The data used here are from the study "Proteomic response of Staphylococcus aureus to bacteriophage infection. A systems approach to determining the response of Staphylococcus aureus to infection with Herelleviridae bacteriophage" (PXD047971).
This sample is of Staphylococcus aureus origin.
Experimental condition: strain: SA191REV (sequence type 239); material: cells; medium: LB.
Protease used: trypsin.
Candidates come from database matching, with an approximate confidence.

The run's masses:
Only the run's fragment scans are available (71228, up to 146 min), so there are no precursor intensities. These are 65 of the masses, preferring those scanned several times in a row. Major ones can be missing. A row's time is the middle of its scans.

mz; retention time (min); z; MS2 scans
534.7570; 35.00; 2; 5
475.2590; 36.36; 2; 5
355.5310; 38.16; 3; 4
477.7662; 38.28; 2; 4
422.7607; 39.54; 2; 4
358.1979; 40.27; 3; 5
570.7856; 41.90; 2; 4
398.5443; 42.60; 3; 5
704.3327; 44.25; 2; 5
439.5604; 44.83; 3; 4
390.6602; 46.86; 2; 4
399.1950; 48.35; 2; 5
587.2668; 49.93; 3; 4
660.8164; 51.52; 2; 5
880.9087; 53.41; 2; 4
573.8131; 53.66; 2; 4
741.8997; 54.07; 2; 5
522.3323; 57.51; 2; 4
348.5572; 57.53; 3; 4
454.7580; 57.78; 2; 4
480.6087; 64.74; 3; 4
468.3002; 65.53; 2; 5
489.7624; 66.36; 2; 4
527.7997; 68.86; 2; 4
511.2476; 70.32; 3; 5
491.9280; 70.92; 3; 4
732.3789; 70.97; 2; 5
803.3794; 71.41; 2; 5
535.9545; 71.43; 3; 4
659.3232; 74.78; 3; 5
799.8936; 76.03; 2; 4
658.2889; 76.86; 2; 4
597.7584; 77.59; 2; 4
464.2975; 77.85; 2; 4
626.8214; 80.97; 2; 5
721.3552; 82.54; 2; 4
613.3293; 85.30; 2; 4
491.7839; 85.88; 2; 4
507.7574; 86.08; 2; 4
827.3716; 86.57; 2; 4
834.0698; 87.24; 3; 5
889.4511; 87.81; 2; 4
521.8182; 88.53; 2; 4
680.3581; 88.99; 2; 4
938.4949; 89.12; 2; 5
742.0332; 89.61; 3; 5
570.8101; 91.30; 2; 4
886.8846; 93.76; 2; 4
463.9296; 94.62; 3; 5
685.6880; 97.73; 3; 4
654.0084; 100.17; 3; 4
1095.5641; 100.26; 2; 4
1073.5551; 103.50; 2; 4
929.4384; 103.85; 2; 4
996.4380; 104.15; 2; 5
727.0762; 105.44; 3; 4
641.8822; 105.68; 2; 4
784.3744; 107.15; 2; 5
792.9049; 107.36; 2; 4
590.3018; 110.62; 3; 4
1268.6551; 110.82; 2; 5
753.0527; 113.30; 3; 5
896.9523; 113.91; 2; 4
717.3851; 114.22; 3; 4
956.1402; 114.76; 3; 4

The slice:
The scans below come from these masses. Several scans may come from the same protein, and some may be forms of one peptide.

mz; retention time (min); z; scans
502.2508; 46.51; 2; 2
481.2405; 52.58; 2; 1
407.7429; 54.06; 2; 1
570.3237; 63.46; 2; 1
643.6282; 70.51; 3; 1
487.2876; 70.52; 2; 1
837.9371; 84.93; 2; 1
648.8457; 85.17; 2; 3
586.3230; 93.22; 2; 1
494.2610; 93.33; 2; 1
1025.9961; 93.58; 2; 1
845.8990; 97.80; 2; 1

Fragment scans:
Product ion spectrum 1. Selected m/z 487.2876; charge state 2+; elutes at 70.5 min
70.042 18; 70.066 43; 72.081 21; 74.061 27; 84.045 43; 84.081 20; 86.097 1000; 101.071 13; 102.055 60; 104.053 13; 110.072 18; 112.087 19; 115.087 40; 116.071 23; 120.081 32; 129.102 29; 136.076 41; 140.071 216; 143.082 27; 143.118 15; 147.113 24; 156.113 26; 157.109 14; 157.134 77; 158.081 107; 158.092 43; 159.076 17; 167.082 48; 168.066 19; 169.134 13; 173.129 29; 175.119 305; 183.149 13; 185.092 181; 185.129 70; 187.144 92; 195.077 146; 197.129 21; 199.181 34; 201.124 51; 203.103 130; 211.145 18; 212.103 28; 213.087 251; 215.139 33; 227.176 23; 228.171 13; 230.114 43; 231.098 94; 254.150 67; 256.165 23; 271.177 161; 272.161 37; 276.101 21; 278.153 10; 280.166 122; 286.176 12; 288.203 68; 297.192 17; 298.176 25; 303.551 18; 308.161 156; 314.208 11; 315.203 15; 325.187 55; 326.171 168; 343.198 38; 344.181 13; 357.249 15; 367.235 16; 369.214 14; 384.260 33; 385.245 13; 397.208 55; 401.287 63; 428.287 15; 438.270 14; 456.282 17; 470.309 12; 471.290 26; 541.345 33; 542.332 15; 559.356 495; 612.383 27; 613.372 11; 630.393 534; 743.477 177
Peptide: ETLAASLIR
Match probability: 0.99
Other possibilities: none close
Peaks accounted for: immonium T at 74.061, immonium E-H2O at 84.045, immonium L/I at 86.097, a1 at 102.055, immonium R-NH3 at 112.087, int. AA-CO at 115.087, int. AA at 143.082, y1-H2O at 157.109, int. LA-CO at 157.134, y1-NH3 at 158.092, int. AS at 159.076, int. SL-CO at 173.129, y1 at 175.119, int. LA at 185.129, int. TL-CO at 187.144, int. TL-H2O at 197.129, int. LI-CO at 199.181, int. SL at 201.124, a2 at 203.103, int. AAS-H2O at 212.103, b2-H2O at 213.087, int. TL at 215.139, int. LI at 227.176, int. AAS at 230.114, b2 at 231.098, int. ASL-H2O at 254.150, int. LAA at 256.165, y2-NH3 at 271.177, int. ASL at 272.161, int. TLA at 286.176, y2 at 288.203, int. SLI at 314.208, b3-H2O at 326.171, int. LAAS at 343.198, b3 at 344.181, y3-NH3 at 384.260, int. ASLI at 385.245, b4-H2O at 397.208, y3 at 401.287, y4-H2O at 470.309, y4-NH3 at 471.290, y5-H2O at 541.345, y5-NH3 at 542.332, y5 at 559.356, y6-H2O at 612.383, y6-NH3 at 613.372, y6 at 630.393, y7 at 743.477

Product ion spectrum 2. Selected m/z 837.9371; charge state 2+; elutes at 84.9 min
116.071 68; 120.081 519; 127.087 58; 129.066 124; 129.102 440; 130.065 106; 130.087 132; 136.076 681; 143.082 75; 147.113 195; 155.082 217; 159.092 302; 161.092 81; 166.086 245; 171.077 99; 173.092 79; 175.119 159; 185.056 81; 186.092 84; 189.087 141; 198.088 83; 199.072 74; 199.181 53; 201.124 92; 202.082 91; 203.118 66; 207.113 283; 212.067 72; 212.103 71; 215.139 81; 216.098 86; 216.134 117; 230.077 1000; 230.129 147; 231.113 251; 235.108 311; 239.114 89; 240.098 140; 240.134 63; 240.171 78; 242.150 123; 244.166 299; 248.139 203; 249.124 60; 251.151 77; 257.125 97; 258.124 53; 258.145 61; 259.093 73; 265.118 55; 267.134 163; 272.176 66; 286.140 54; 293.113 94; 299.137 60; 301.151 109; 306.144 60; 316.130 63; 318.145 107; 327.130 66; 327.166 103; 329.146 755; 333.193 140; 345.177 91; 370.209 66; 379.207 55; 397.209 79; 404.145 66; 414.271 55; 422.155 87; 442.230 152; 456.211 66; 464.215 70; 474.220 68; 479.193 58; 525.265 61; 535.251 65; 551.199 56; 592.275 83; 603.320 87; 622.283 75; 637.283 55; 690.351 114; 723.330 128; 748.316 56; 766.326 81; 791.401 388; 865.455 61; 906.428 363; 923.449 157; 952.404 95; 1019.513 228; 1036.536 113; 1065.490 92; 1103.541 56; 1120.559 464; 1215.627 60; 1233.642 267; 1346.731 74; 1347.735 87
Peptide: DNVLLTIDTSGSGLNR
Match probability: 0.99
Other possibilities: none close
Peaks accounted for: y1 at 175.119, a2 at 202.082, b2-H2O at 212.067, b2 at 230.077, int. SGL-H2O at 240.134, int. SGL at 258.145, a3 at 301.151, b3 at 329.146, b4 at 442.230, y6 at 603.320, y7 at 690.351, y8 at 791.401, y9 at 906.428, y10 at 1019.513, y11-NH3 at 1103.541, y11 at 1120.559, y12-H2O at 1215.627, y12 at 1233.642, y13 at 1346.731, y13+i at 1347.735

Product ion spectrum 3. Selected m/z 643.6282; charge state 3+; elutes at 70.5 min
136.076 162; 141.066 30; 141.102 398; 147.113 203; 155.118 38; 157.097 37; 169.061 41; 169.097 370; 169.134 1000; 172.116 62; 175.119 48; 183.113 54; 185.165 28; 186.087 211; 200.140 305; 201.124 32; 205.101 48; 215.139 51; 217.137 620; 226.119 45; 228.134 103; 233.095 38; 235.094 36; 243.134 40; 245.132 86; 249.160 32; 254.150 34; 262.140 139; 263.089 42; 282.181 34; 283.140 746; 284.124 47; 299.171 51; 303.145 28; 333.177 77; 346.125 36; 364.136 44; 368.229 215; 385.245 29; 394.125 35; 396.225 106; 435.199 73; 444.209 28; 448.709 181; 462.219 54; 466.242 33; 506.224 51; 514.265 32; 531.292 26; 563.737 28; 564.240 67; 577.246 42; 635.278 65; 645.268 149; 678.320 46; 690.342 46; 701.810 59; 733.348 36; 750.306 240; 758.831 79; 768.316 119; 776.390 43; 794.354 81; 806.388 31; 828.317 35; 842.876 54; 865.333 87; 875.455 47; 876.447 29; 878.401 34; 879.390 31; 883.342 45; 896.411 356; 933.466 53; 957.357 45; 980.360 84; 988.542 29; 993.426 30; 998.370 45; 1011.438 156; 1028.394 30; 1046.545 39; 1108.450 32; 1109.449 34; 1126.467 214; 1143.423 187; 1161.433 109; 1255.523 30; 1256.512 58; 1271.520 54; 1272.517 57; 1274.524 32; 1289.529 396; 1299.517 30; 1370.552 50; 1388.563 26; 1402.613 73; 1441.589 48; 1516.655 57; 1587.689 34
Peptide: IMPANIYDDYRDEADK
Match probability: 0.99
Other possibilities: none close
Peaks accounted for: immonium Y at 136.076, y1 at 147.113, a2 at 217.137, b2 at 245.132, y2 at 262.140, int. PAN at 283.140, int. ANI at 299.171, y3 at 333.177, int. YDD at 394.125, int. PANI at 396.225, int. DYR at 435.199, y4-H2O at 444.209, y7^2 at 448.709, y4 at 462.219, y8^2 at 506.224, y9^2 at 563.737, int. YRDE at 564.240, y5 at 577.246, y10^2 at 645.268, y11^2 at 701.810, y6 at 733.348, y12^2 at 758.831, y13^2 at 794.354, y14^2 at 842.876, y7-H2O at 878.401, y7-NH3 at 879.390, y7 at 896.411, y8-H2O at 993.426, y8 at 1011.438, y9-H2O at 1108.450, y9-H2O+i at 1109.449, y9 at 1126.467, y10-H2O at 1271.520, y10-H2O+i at 1272.517, y10 at 1289.529, y11 at 1402.613, y12 at 1516.655, y13 at 1587.689

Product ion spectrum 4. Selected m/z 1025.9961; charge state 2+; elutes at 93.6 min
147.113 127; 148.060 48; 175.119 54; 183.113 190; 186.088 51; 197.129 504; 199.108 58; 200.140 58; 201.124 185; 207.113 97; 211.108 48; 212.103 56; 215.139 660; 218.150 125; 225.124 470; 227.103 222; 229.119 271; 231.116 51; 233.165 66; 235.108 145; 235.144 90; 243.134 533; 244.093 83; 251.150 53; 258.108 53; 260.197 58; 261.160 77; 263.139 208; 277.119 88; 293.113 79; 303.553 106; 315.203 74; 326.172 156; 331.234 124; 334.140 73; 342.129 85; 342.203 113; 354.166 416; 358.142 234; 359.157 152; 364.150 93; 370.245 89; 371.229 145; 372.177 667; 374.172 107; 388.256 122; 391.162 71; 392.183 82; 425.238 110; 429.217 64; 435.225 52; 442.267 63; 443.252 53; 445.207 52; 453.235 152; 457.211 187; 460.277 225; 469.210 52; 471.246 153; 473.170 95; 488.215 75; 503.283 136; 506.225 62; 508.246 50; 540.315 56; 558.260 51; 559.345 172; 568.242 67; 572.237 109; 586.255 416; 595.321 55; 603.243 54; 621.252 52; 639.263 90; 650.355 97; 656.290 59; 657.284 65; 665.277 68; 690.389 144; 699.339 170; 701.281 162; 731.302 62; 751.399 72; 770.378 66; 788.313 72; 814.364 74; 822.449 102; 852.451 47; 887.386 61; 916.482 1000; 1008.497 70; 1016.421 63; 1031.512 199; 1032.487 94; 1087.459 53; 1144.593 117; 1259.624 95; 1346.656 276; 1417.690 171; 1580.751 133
Peptide: EIEVYASDIDPEMVEIAK
Match probability: 0.99
Other possibilities: none close
Peaks accounted for: y1 at 147.113, int. PE-CO at 199.108, y2-H2O at 200.140, y2-NH3 at 201.124, int. YA-CO at 207.113, int. EV-H2O at 211.108, a2 at 215.139, y2 at 218.150, b2-H2O at 225.124, int. PE at 227.103, int. EV at 229.119, int. MV at 231.116, int. YA at 235.108, int. VY-CO at 235.144, b2 at 243.134, int. VY at 263.139, int. IDP at 326.172, y3 at 331.234, int. DPE at 342.129, int. IEV at 342.203, b3-H2O at 354.166, int. PEM at 358.142, b3 at 372.177, int. EVY-H2O at 374.172, int. EVY at 392.183, y4-H2O at 442.267, y4-NH3 at 443.252, b4-H2O at 453.235, int. PEMV at 457.211, y4 at 460.277, b4 at 471.246, int. DPEM at 473.170, y5 at 559.345, int. PEMVE at 586.255, y6 at 690.389, int. PEMVEI at 699.339, y8 at 916.482, y9 at 1031.512, y10 at 1144.593, y11 at 1259.624, y12 at 1346.656, y13 at 1417.690, y14 at 1580.751

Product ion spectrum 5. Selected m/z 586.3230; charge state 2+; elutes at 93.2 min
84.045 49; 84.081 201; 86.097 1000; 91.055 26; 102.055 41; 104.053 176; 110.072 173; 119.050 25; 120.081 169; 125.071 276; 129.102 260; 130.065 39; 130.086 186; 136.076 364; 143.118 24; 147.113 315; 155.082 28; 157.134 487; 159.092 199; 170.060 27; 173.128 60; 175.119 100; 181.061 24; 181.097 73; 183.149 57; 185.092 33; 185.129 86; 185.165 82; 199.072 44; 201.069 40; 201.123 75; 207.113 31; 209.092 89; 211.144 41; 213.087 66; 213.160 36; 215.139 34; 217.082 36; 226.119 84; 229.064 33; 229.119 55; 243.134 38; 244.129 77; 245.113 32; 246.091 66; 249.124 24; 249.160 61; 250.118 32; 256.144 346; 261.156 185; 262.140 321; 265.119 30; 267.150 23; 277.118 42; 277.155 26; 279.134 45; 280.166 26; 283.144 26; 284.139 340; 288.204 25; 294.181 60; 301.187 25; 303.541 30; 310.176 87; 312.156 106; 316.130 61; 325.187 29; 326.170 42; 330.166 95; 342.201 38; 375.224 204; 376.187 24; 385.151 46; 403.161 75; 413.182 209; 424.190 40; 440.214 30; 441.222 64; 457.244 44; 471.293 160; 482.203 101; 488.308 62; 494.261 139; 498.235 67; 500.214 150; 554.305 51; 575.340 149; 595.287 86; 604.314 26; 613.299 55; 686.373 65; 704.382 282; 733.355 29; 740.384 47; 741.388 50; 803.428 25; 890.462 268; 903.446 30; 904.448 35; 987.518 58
Peptide: ALPWESIIDK
Match probability: 0.99
Other possibilities: none close
Peaks accounted for: immonium E-H2O at 84.045, immonium K-NH3 at 84.081, immonium L/I at 86.097, immonium E at 102.055, y1-H2O at 129.102, y1-NH3 at 130.086, y1 at 147.113, a2 at 157.134, immonium W at 159.092, b2 at 185.129, y2-H2O at 244.129, y2-NH3 at 245.113, y2 at 262.140, int. ESI-H2O at 312.156, int. ESI at 330.166, int. IID at 342.201, y3 at 375.224, int. WES-H2O at 385.151, int. WES at 403.161, int. PWE at 413.182, y4 at 488.308, y8^2 at 494.261, int. PWES at 500.214, y5 at 575.340, int. PWESI at 613.299, y6-H2O at 686.373, y6 at 704.382, y7 at 890.462, y8 at 987.518

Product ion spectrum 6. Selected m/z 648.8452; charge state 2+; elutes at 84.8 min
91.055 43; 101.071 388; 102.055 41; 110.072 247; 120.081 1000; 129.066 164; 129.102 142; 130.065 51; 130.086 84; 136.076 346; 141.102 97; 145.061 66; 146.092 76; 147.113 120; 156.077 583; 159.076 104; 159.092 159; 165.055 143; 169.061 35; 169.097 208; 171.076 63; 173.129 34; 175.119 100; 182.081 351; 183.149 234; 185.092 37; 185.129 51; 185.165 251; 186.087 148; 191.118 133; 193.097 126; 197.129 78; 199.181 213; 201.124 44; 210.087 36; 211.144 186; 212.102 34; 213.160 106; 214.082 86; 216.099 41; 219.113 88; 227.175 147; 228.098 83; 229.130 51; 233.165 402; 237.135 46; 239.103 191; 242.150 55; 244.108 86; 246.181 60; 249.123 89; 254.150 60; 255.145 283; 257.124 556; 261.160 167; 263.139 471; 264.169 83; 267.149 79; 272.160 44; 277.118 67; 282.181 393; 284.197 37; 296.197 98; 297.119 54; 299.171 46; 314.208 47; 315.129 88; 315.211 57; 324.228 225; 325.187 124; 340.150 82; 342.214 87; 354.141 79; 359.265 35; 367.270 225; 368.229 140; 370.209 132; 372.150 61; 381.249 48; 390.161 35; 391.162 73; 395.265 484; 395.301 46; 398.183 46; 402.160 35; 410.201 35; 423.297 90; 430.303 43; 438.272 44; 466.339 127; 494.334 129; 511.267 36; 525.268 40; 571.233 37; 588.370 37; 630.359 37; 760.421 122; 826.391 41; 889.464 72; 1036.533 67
Peptide: IFFEGDASAIVK
Match probability: 0.99
Other possibilities: none close
Peaks accounted for: immonium E at 102.055, immonium F at 120.081, y1-H2O at 129.102, y1-NH3 at 130.086, y1 at 147.113, a2 at 233.165, y2 at 246.181, b2 at 261.160, y3 at 359.265, y4 at 430.303, y6 at 588.370, y8 at 760.421, y9 at 889.464, y10 at 1036.533

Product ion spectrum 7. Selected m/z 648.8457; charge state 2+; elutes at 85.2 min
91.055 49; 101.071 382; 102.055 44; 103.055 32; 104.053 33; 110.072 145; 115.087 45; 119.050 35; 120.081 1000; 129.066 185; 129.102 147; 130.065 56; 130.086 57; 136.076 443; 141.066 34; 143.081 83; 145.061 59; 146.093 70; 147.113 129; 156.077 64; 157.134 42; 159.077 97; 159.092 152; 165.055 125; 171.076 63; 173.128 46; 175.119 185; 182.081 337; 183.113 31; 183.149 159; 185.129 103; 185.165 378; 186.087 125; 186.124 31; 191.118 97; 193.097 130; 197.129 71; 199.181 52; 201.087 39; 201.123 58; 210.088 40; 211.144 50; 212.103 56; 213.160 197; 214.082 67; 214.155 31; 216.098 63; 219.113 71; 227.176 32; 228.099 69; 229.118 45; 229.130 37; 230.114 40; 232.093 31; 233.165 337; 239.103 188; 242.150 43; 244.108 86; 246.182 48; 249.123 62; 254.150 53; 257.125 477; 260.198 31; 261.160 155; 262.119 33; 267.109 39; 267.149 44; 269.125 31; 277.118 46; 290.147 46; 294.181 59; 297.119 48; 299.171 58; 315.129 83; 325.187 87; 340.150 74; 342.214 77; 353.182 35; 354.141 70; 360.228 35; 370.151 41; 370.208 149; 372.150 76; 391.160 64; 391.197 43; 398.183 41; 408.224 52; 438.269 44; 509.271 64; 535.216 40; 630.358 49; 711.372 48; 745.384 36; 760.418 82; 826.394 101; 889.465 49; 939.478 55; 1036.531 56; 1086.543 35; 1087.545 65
Same precursor as scan 6 and at about the same time. Recurring here: scan 6's b2, y1, y2, y8, y9 and y10.
Peptide: IFFEGDASAIVK
Match probability: 0.90
Other possibilities: none close
Peaks accounted for: immonium E at 102.055, immonium F at 120.081, y1-H2O at 129.102, y1-NH3 at 130.086, y1 at 147.113, int. ASA-H2O at 212.103, int. ASA at 230.114, a2 at 233.165, y2 at 246.182, b2 at 261.160, b3 at 408.224, y8 at 760.418, y9 at 889.465, y10 at 1036.531

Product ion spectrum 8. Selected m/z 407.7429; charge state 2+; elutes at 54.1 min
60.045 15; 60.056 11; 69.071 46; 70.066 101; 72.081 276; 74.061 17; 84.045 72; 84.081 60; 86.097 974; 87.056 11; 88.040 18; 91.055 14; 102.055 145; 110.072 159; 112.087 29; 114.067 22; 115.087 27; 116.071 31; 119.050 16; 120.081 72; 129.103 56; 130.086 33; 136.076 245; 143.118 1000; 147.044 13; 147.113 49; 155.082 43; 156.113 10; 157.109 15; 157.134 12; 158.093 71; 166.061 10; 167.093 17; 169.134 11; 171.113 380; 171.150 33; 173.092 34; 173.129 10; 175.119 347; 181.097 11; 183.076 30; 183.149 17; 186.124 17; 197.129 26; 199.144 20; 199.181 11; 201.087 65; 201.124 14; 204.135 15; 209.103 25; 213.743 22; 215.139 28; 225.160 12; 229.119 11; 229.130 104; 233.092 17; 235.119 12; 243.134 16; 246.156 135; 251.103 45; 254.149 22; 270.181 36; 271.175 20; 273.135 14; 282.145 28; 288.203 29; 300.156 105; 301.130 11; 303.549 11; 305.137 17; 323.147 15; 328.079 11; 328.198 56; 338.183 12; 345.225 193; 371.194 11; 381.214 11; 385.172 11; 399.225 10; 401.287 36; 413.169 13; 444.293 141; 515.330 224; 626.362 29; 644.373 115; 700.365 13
Peptide: GLEAVVAR
Match probability: 0.99
Other possibilities: none close
Peaks accounted for: immonium V at 72.081, immonium E-H2O at 84.045, immonium L/I at 86.097, immonium E at 102.055, immonium R-NH3 at 112.087, a2 at 143.118, y1-H2O at 157.109, y1-NH3 at 158.093, b2 at 171.113, int. VV-CO at 171.150, int. EA-CO at 173.092, y1 at 175.119, int. EA-H2O at 183.076, int. VV at 199.144, int. EA at 201.087, int. LE-CO at 215.139, y2-NH3 at 229.130, int. LE at 243.134, y2 at 246.156, int. AVV at 270.181, b3-H2O at 282.145, b3 at 300.156, y3-NH3 at 328.198, y3 at 345.225, b4 at 371.194, parent-NH3^2 at 399.225, y4 at 444.293, y5 at 515.330, y6-H2O at 626.362, y6 at 644.373

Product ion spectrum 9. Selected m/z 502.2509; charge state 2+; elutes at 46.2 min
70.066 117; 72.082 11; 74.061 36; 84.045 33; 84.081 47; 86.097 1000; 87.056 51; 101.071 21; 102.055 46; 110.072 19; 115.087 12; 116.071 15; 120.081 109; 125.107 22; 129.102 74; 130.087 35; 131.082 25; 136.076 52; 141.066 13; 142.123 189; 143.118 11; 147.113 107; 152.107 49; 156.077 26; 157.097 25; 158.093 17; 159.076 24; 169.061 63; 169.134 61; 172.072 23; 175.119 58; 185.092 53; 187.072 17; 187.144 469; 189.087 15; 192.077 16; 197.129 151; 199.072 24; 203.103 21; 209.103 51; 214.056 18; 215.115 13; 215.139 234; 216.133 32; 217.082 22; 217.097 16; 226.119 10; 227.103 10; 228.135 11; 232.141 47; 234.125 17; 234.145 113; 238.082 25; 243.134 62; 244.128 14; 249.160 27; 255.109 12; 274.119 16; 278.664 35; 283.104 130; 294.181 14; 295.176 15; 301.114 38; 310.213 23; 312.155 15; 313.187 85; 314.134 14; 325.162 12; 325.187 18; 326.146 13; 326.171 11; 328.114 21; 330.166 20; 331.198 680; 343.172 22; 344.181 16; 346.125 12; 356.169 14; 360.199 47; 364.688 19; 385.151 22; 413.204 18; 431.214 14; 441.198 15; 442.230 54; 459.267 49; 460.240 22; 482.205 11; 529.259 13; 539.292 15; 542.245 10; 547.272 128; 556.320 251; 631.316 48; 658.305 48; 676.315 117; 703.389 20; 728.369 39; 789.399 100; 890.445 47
Peptide: EGNFPVQGR
Match probability: 0.99
Other possibilities: none close
Peaks accounted for: immonium P at 70.066, immonium V at 72.082, immonium E-H2O at 84.045, immonium N at 87.056, immonium Q at 101.071, a1 at 102.055, immonium F at 120.081, y1-NH3 at 158.093, a2 at 159.076, b2-H2O at 169.061, y1 at 175.119, b2 at 187.072, y2-NH3 at 215.115, y2 at 232.141, y5^2 at 278.664, b3-H2O at 283.104, b3 at 301.114, y3-NH3 at 343.172, y3 at 360.199, y4 at 459.267, y5-NH3 at 539.292, y5 at 556.320, y6 at 703.389
Further peaks fit a co-eluting peptide: ITLESEPSK (2+), giving y1 at 147.113, b2 at 215.139, y2 at 234.145, y3 at 331.198, y4 at 460.240, y5 at 547.272, y6 at 676.315, y7 at 789.399, y8 at 890.445

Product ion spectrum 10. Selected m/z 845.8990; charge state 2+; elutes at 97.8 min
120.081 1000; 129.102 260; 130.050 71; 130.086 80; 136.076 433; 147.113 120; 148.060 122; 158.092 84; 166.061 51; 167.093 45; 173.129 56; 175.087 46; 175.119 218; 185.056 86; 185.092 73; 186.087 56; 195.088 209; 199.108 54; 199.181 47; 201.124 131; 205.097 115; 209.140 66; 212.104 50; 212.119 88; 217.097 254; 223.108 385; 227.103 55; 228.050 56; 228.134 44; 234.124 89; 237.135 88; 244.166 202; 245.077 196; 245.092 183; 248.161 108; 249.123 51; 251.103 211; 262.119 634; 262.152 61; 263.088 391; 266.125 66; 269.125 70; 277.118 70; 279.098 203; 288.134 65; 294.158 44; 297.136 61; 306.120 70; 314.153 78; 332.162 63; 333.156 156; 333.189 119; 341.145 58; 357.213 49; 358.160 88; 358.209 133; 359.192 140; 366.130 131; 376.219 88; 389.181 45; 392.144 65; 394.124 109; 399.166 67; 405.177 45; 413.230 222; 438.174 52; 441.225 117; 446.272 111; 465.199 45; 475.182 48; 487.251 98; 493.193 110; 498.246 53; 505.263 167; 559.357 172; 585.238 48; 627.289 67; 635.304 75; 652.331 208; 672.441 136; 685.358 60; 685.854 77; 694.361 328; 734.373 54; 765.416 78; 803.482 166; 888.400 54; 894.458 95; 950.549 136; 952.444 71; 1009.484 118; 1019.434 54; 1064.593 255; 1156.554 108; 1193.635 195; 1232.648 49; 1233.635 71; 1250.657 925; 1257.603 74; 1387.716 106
Peptide: FNATTFDELFEQTK
Match probability: 0.99
Other possibilities: none close
Peaks accounted for: immonium F at 120.081, y1-H2O at 129.102, y1-NH3 at 130.086, y1 at 147.113, a2 at 234.124, b2-NH3 at 245.092, y2 at 248.161, b2 at 262.119, b3 at 333.156, int. DEL at 358.160, y3-H2O at 358.209, y3-NH3 at 359.192, y3 at 376.219, int. FDE at 392.144, int. FEQ at 405.177, int. TTFD at 465.199, y4-H2O at 487.251, int. TFDE at 493.193, y4 at 505.263, y5-NH3 at 635.304, y5 at 652.331, y6 at 765.416, y7 at 894.458, y8 at 1009.484, y9 at 1156.554, y10 at 1257.603
Further peaks fit a co-eluting peptide: FGVHGENFMILLASR (2+), giving y1 at 175.119, b2 at 205.097, y2 at 262.152, y3 at 333.189, b4 at 441.225, y4 at 446.272, b5 at 498.246, y5 at 559.357, b6 at 627.289, y6 at 672.441, y7 at 803.482, b8 at 888.400, y8 at 950.549, b9 at 1019.434, y9 at 1064.593, y10 at 1193.635, y11 at 1250.657, y12 at 1387.716

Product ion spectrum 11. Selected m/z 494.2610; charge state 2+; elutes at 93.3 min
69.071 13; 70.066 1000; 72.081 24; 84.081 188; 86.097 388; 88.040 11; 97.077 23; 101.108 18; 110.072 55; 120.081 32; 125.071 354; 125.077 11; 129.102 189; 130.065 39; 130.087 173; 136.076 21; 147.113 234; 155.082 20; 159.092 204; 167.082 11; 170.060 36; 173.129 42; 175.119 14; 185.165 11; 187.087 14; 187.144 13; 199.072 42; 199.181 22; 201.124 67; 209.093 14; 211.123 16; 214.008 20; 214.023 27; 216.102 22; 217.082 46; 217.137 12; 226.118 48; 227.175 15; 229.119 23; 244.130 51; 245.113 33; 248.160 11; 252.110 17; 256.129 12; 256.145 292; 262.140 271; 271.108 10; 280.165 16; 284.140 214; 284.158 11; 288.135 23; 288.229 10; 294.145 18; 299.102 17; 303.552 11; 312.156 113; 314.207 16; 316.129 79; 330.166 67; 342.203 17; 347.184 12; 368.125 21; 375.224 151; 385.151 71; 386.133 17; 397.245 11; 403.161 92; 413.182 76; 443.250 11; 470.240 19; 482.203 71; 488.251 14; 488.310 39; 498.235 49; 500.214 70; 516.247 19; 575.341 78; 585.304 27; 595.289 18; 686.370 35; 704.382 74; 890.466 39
Compared with scan 5, the neutral mass is about 184.12 Da lighter. Recurring here: that scan's y1, y2, y3, y4, y5, y6 and y7.
Peptide: PWESIIDK
Match probability: 0.99
Other possibilities: none close
Peaks accounted for: immonium P at 70.066, immonium K-NH3 at 84.081, immonium L/I at 86.097, immonium D at 88.040, immonium K at 101.108, y1-H2O at 129.102, y1-NH3 at 130.087, y1 at 147.113, immonium W at 159.092, int. SI-CO at 173.129, int. ES-H2O at 199.072, int. II-CO at 199.181, int. SI at 201.124, int. ES at 217.082, int. II at 227.175, int. ID at 229.119, y2-H2O at 244.130, y2-NH3 at 245.113, a2 at 256.145, y2 at 262.140, b2 at 284.140, int. WE-CO at 288.135, int. ESI-H2O at 312.156, int. SII at 314.207, int. WE at 316.129, int. ESI at 330.166, int. IID at 342.203, y3 at 375.224, int. WES-H2O at 385.151, int. WES at 403.161, b3 at 413.182, int. ESII at 443.250, b4-H2O at 482.203, y4 at 488.310, b4 at 500.214, int. WESI at 516.247, y5 at 575.341, b5-H2O at 595.289, y6-H2O at 686.370, y6 at 704.382, y7 at 890.466

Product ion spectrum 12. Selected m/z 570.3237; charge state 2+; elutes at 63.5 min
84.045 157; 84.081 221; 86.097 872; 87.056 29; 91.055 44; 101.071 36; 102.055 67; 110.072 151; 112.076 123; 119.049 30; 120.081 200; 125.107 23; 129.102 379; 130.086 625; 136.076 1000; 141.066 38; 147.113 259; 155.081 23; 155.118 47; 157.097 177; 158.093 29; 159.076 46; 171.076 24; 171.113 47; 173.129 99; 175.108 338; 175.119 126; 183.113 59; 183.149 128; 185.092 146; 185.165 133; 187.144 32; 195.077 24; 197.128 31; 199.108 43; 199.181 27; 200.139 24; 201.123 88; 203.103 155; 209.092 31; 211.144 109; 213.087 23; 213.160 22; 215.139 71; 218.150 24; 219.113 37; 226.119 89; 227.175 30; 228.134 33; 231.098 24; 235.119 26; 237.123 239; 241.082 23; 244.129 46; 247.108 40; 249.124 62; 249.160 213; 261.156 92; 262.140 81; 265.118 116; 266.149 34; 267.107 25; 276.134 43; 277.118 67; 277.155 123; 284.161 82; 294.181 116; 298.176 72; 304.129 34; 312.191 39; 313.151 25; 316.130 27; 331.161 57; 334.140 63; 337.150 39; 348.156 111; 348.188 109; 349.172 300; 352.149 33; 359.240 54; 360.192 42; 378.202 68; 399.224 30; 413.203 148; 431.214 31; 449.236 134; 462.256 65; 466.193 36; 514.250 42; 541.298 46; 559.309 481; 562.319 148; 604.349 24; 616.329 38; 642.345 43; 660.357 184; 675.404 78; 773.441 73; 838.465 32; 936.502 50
Peptide: LSTYILTSNK
Match probability: 0.90
Other possibilities: none close
Peaks accounted for: immonium K-NH3 at 84.081, immonium L/I at 86.097, immonium N at 87.056, y1-H2O at 129.102, y1-NH3 at 130.086, immonium Y at 136.076, y1 at 147.113, a2 at 173.129, b2-H2O at 183.113, b2 at 201.123, y2-NH3 at 244.129, y2 at 261.156, b3-H2O at 284.161, y3-NH3 at 331.161, int. STY-H2O at 334.140, y3 at 348.188, int. STY at 352.149, int. TYI-H2O at 360.192, int. TYI at 378.202, y4 at 449.236, y5 at 562.319, y6 at 675.404, y7 at 838.465

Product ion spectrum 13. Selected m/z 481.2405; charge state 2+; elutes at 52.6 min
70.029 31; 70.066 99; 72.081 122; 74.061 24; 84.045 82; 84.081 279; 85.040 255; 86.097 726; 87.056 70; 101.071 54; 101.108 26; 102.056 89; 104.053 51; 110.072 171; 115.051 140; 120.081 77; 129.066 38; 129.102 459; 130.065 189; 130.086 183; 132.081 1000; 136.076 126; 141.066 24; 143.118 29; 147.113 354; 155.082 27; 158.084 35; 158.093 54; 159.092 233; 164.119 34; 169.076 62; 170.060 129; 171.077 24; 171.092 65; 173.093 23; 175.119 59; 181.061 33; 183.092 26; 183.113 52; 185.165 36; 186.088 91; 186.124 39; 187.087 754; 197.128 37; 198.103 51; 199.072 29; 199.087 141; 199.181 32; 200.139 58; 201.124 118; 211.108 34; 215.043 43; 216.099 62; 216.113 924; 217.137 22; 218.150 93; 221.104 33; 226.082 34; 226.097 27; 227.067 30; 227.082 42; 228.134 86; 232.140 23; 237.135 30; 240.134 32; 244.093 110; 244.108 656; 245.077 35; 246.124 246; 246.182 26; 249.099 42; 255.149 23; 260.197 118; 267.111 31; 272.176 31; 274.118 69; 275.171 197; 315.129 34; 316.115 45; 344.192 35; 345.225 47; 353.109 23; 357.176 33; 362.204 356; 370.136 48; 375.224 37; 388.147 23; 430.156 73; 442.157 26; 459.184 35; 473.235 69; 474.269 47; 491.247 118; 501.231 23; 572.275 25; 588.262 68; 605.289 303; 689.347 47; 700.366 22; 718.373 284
Peptide: GWLNESGAK
Match probability: 0.99
Other possibilities: none close
Peaks accounted for: immonium E-H2O at 84.045, immonium K-NH3 at 84.081, immonium L/I at 86.097, immonium N at 87.056, int. GA-CO at 101.071, immonium K at 101.108, immonium E at 102.056, int. GA at 129.066, y1-H2O at 129.102, y1-NH3 at 130.086, y1 at 147.113, immonium W at 159.092, y4-NH3^2 at 173.093, y2-H2O at 200.139, y2-NH3 at 201.124, int. SGA at 216.099, a2 at 216.113, y2 at 218.150, int. NE-H2O at 226.082, b2-H2O at 226.097, int. LN at 228.134, int. NE at 244.093, b2 at 244.108, y5^2 at 246.124, y3 at 275.171, y4-H2O at 344.192, int. LNE at 357.176, y4 at 362.204, int. NESG at 388.147, y5-H2O at 473.235, y5 at 491.247, y6-NH3 at 588.262, y6 at 605.289, y7-H2O at 700.366, y7 at 718.373

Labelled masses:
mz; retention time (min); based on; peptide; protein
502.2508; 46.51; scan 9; EGNFPVQGR; Class I SAM-dependent RNA methyltransferase (A0ABD7A117)
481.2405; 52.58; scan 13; GWLNESGAK; Class I SAM-dependent RNA methyltransferase (A0ABD7A117)
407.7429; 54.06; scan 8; GLEAVVAR; Class I SAM-dependent RNA methyltransferase (A0ABD7A117)
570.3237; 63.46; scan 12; LSTYILTSNK; Class I SAM-dependent RNA methyltransferase (A0ABD7A117)
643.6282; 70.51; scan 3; IMPANIYDDYRDEADK; Class I SAM-dependent RNA methyltransferase (A0ABD7A117)
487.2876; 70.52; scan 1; ETLAASLIR; Class I SAM-dependent RNA methyltransferase (A0ABD7A117)
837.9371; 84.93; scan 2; DNVLLTIDTSGSGLNR; Class I SAM-dependent RNA methyltransferase (A0ABD7A117)
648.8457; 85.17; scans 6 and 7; IFFEGDASAIVK; Class I SAM-dependent RNA methyltransferase (A0ABD7A117)
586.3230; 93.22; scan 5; ALPWESIIDK; Class I SAM-dependent RNA methyltransferase (A0ABD7A117)
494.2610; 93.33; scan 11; PWESIIDK; Class I SAM-dependent RNA methyltransferase (A0ABD7A117)
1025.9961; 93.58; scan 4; EIEVYASDIDPEMVEIAK; Class I SAM-dependent RNA methyltransferase (A0ABD7A117)
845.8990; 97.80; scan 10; FNATTFDELFEQTK; Class I SAM-dependent RNA methyltransferase (A0ABD7A117)

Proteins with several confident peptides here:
- Scans 1, 2, 3, 4, 5, 6, 7, 8, 9, 10, 11, 12 and 13: 12 peptides of Class I SAM-dependent RNA methyltransferase (HH313_001405, A0ABD7A117). These scans cover residues 11-18, 34-45, 63-95, 127-135, 145-160, 174-182, 228-243, 250-267 and 332-341 of its 376 residues.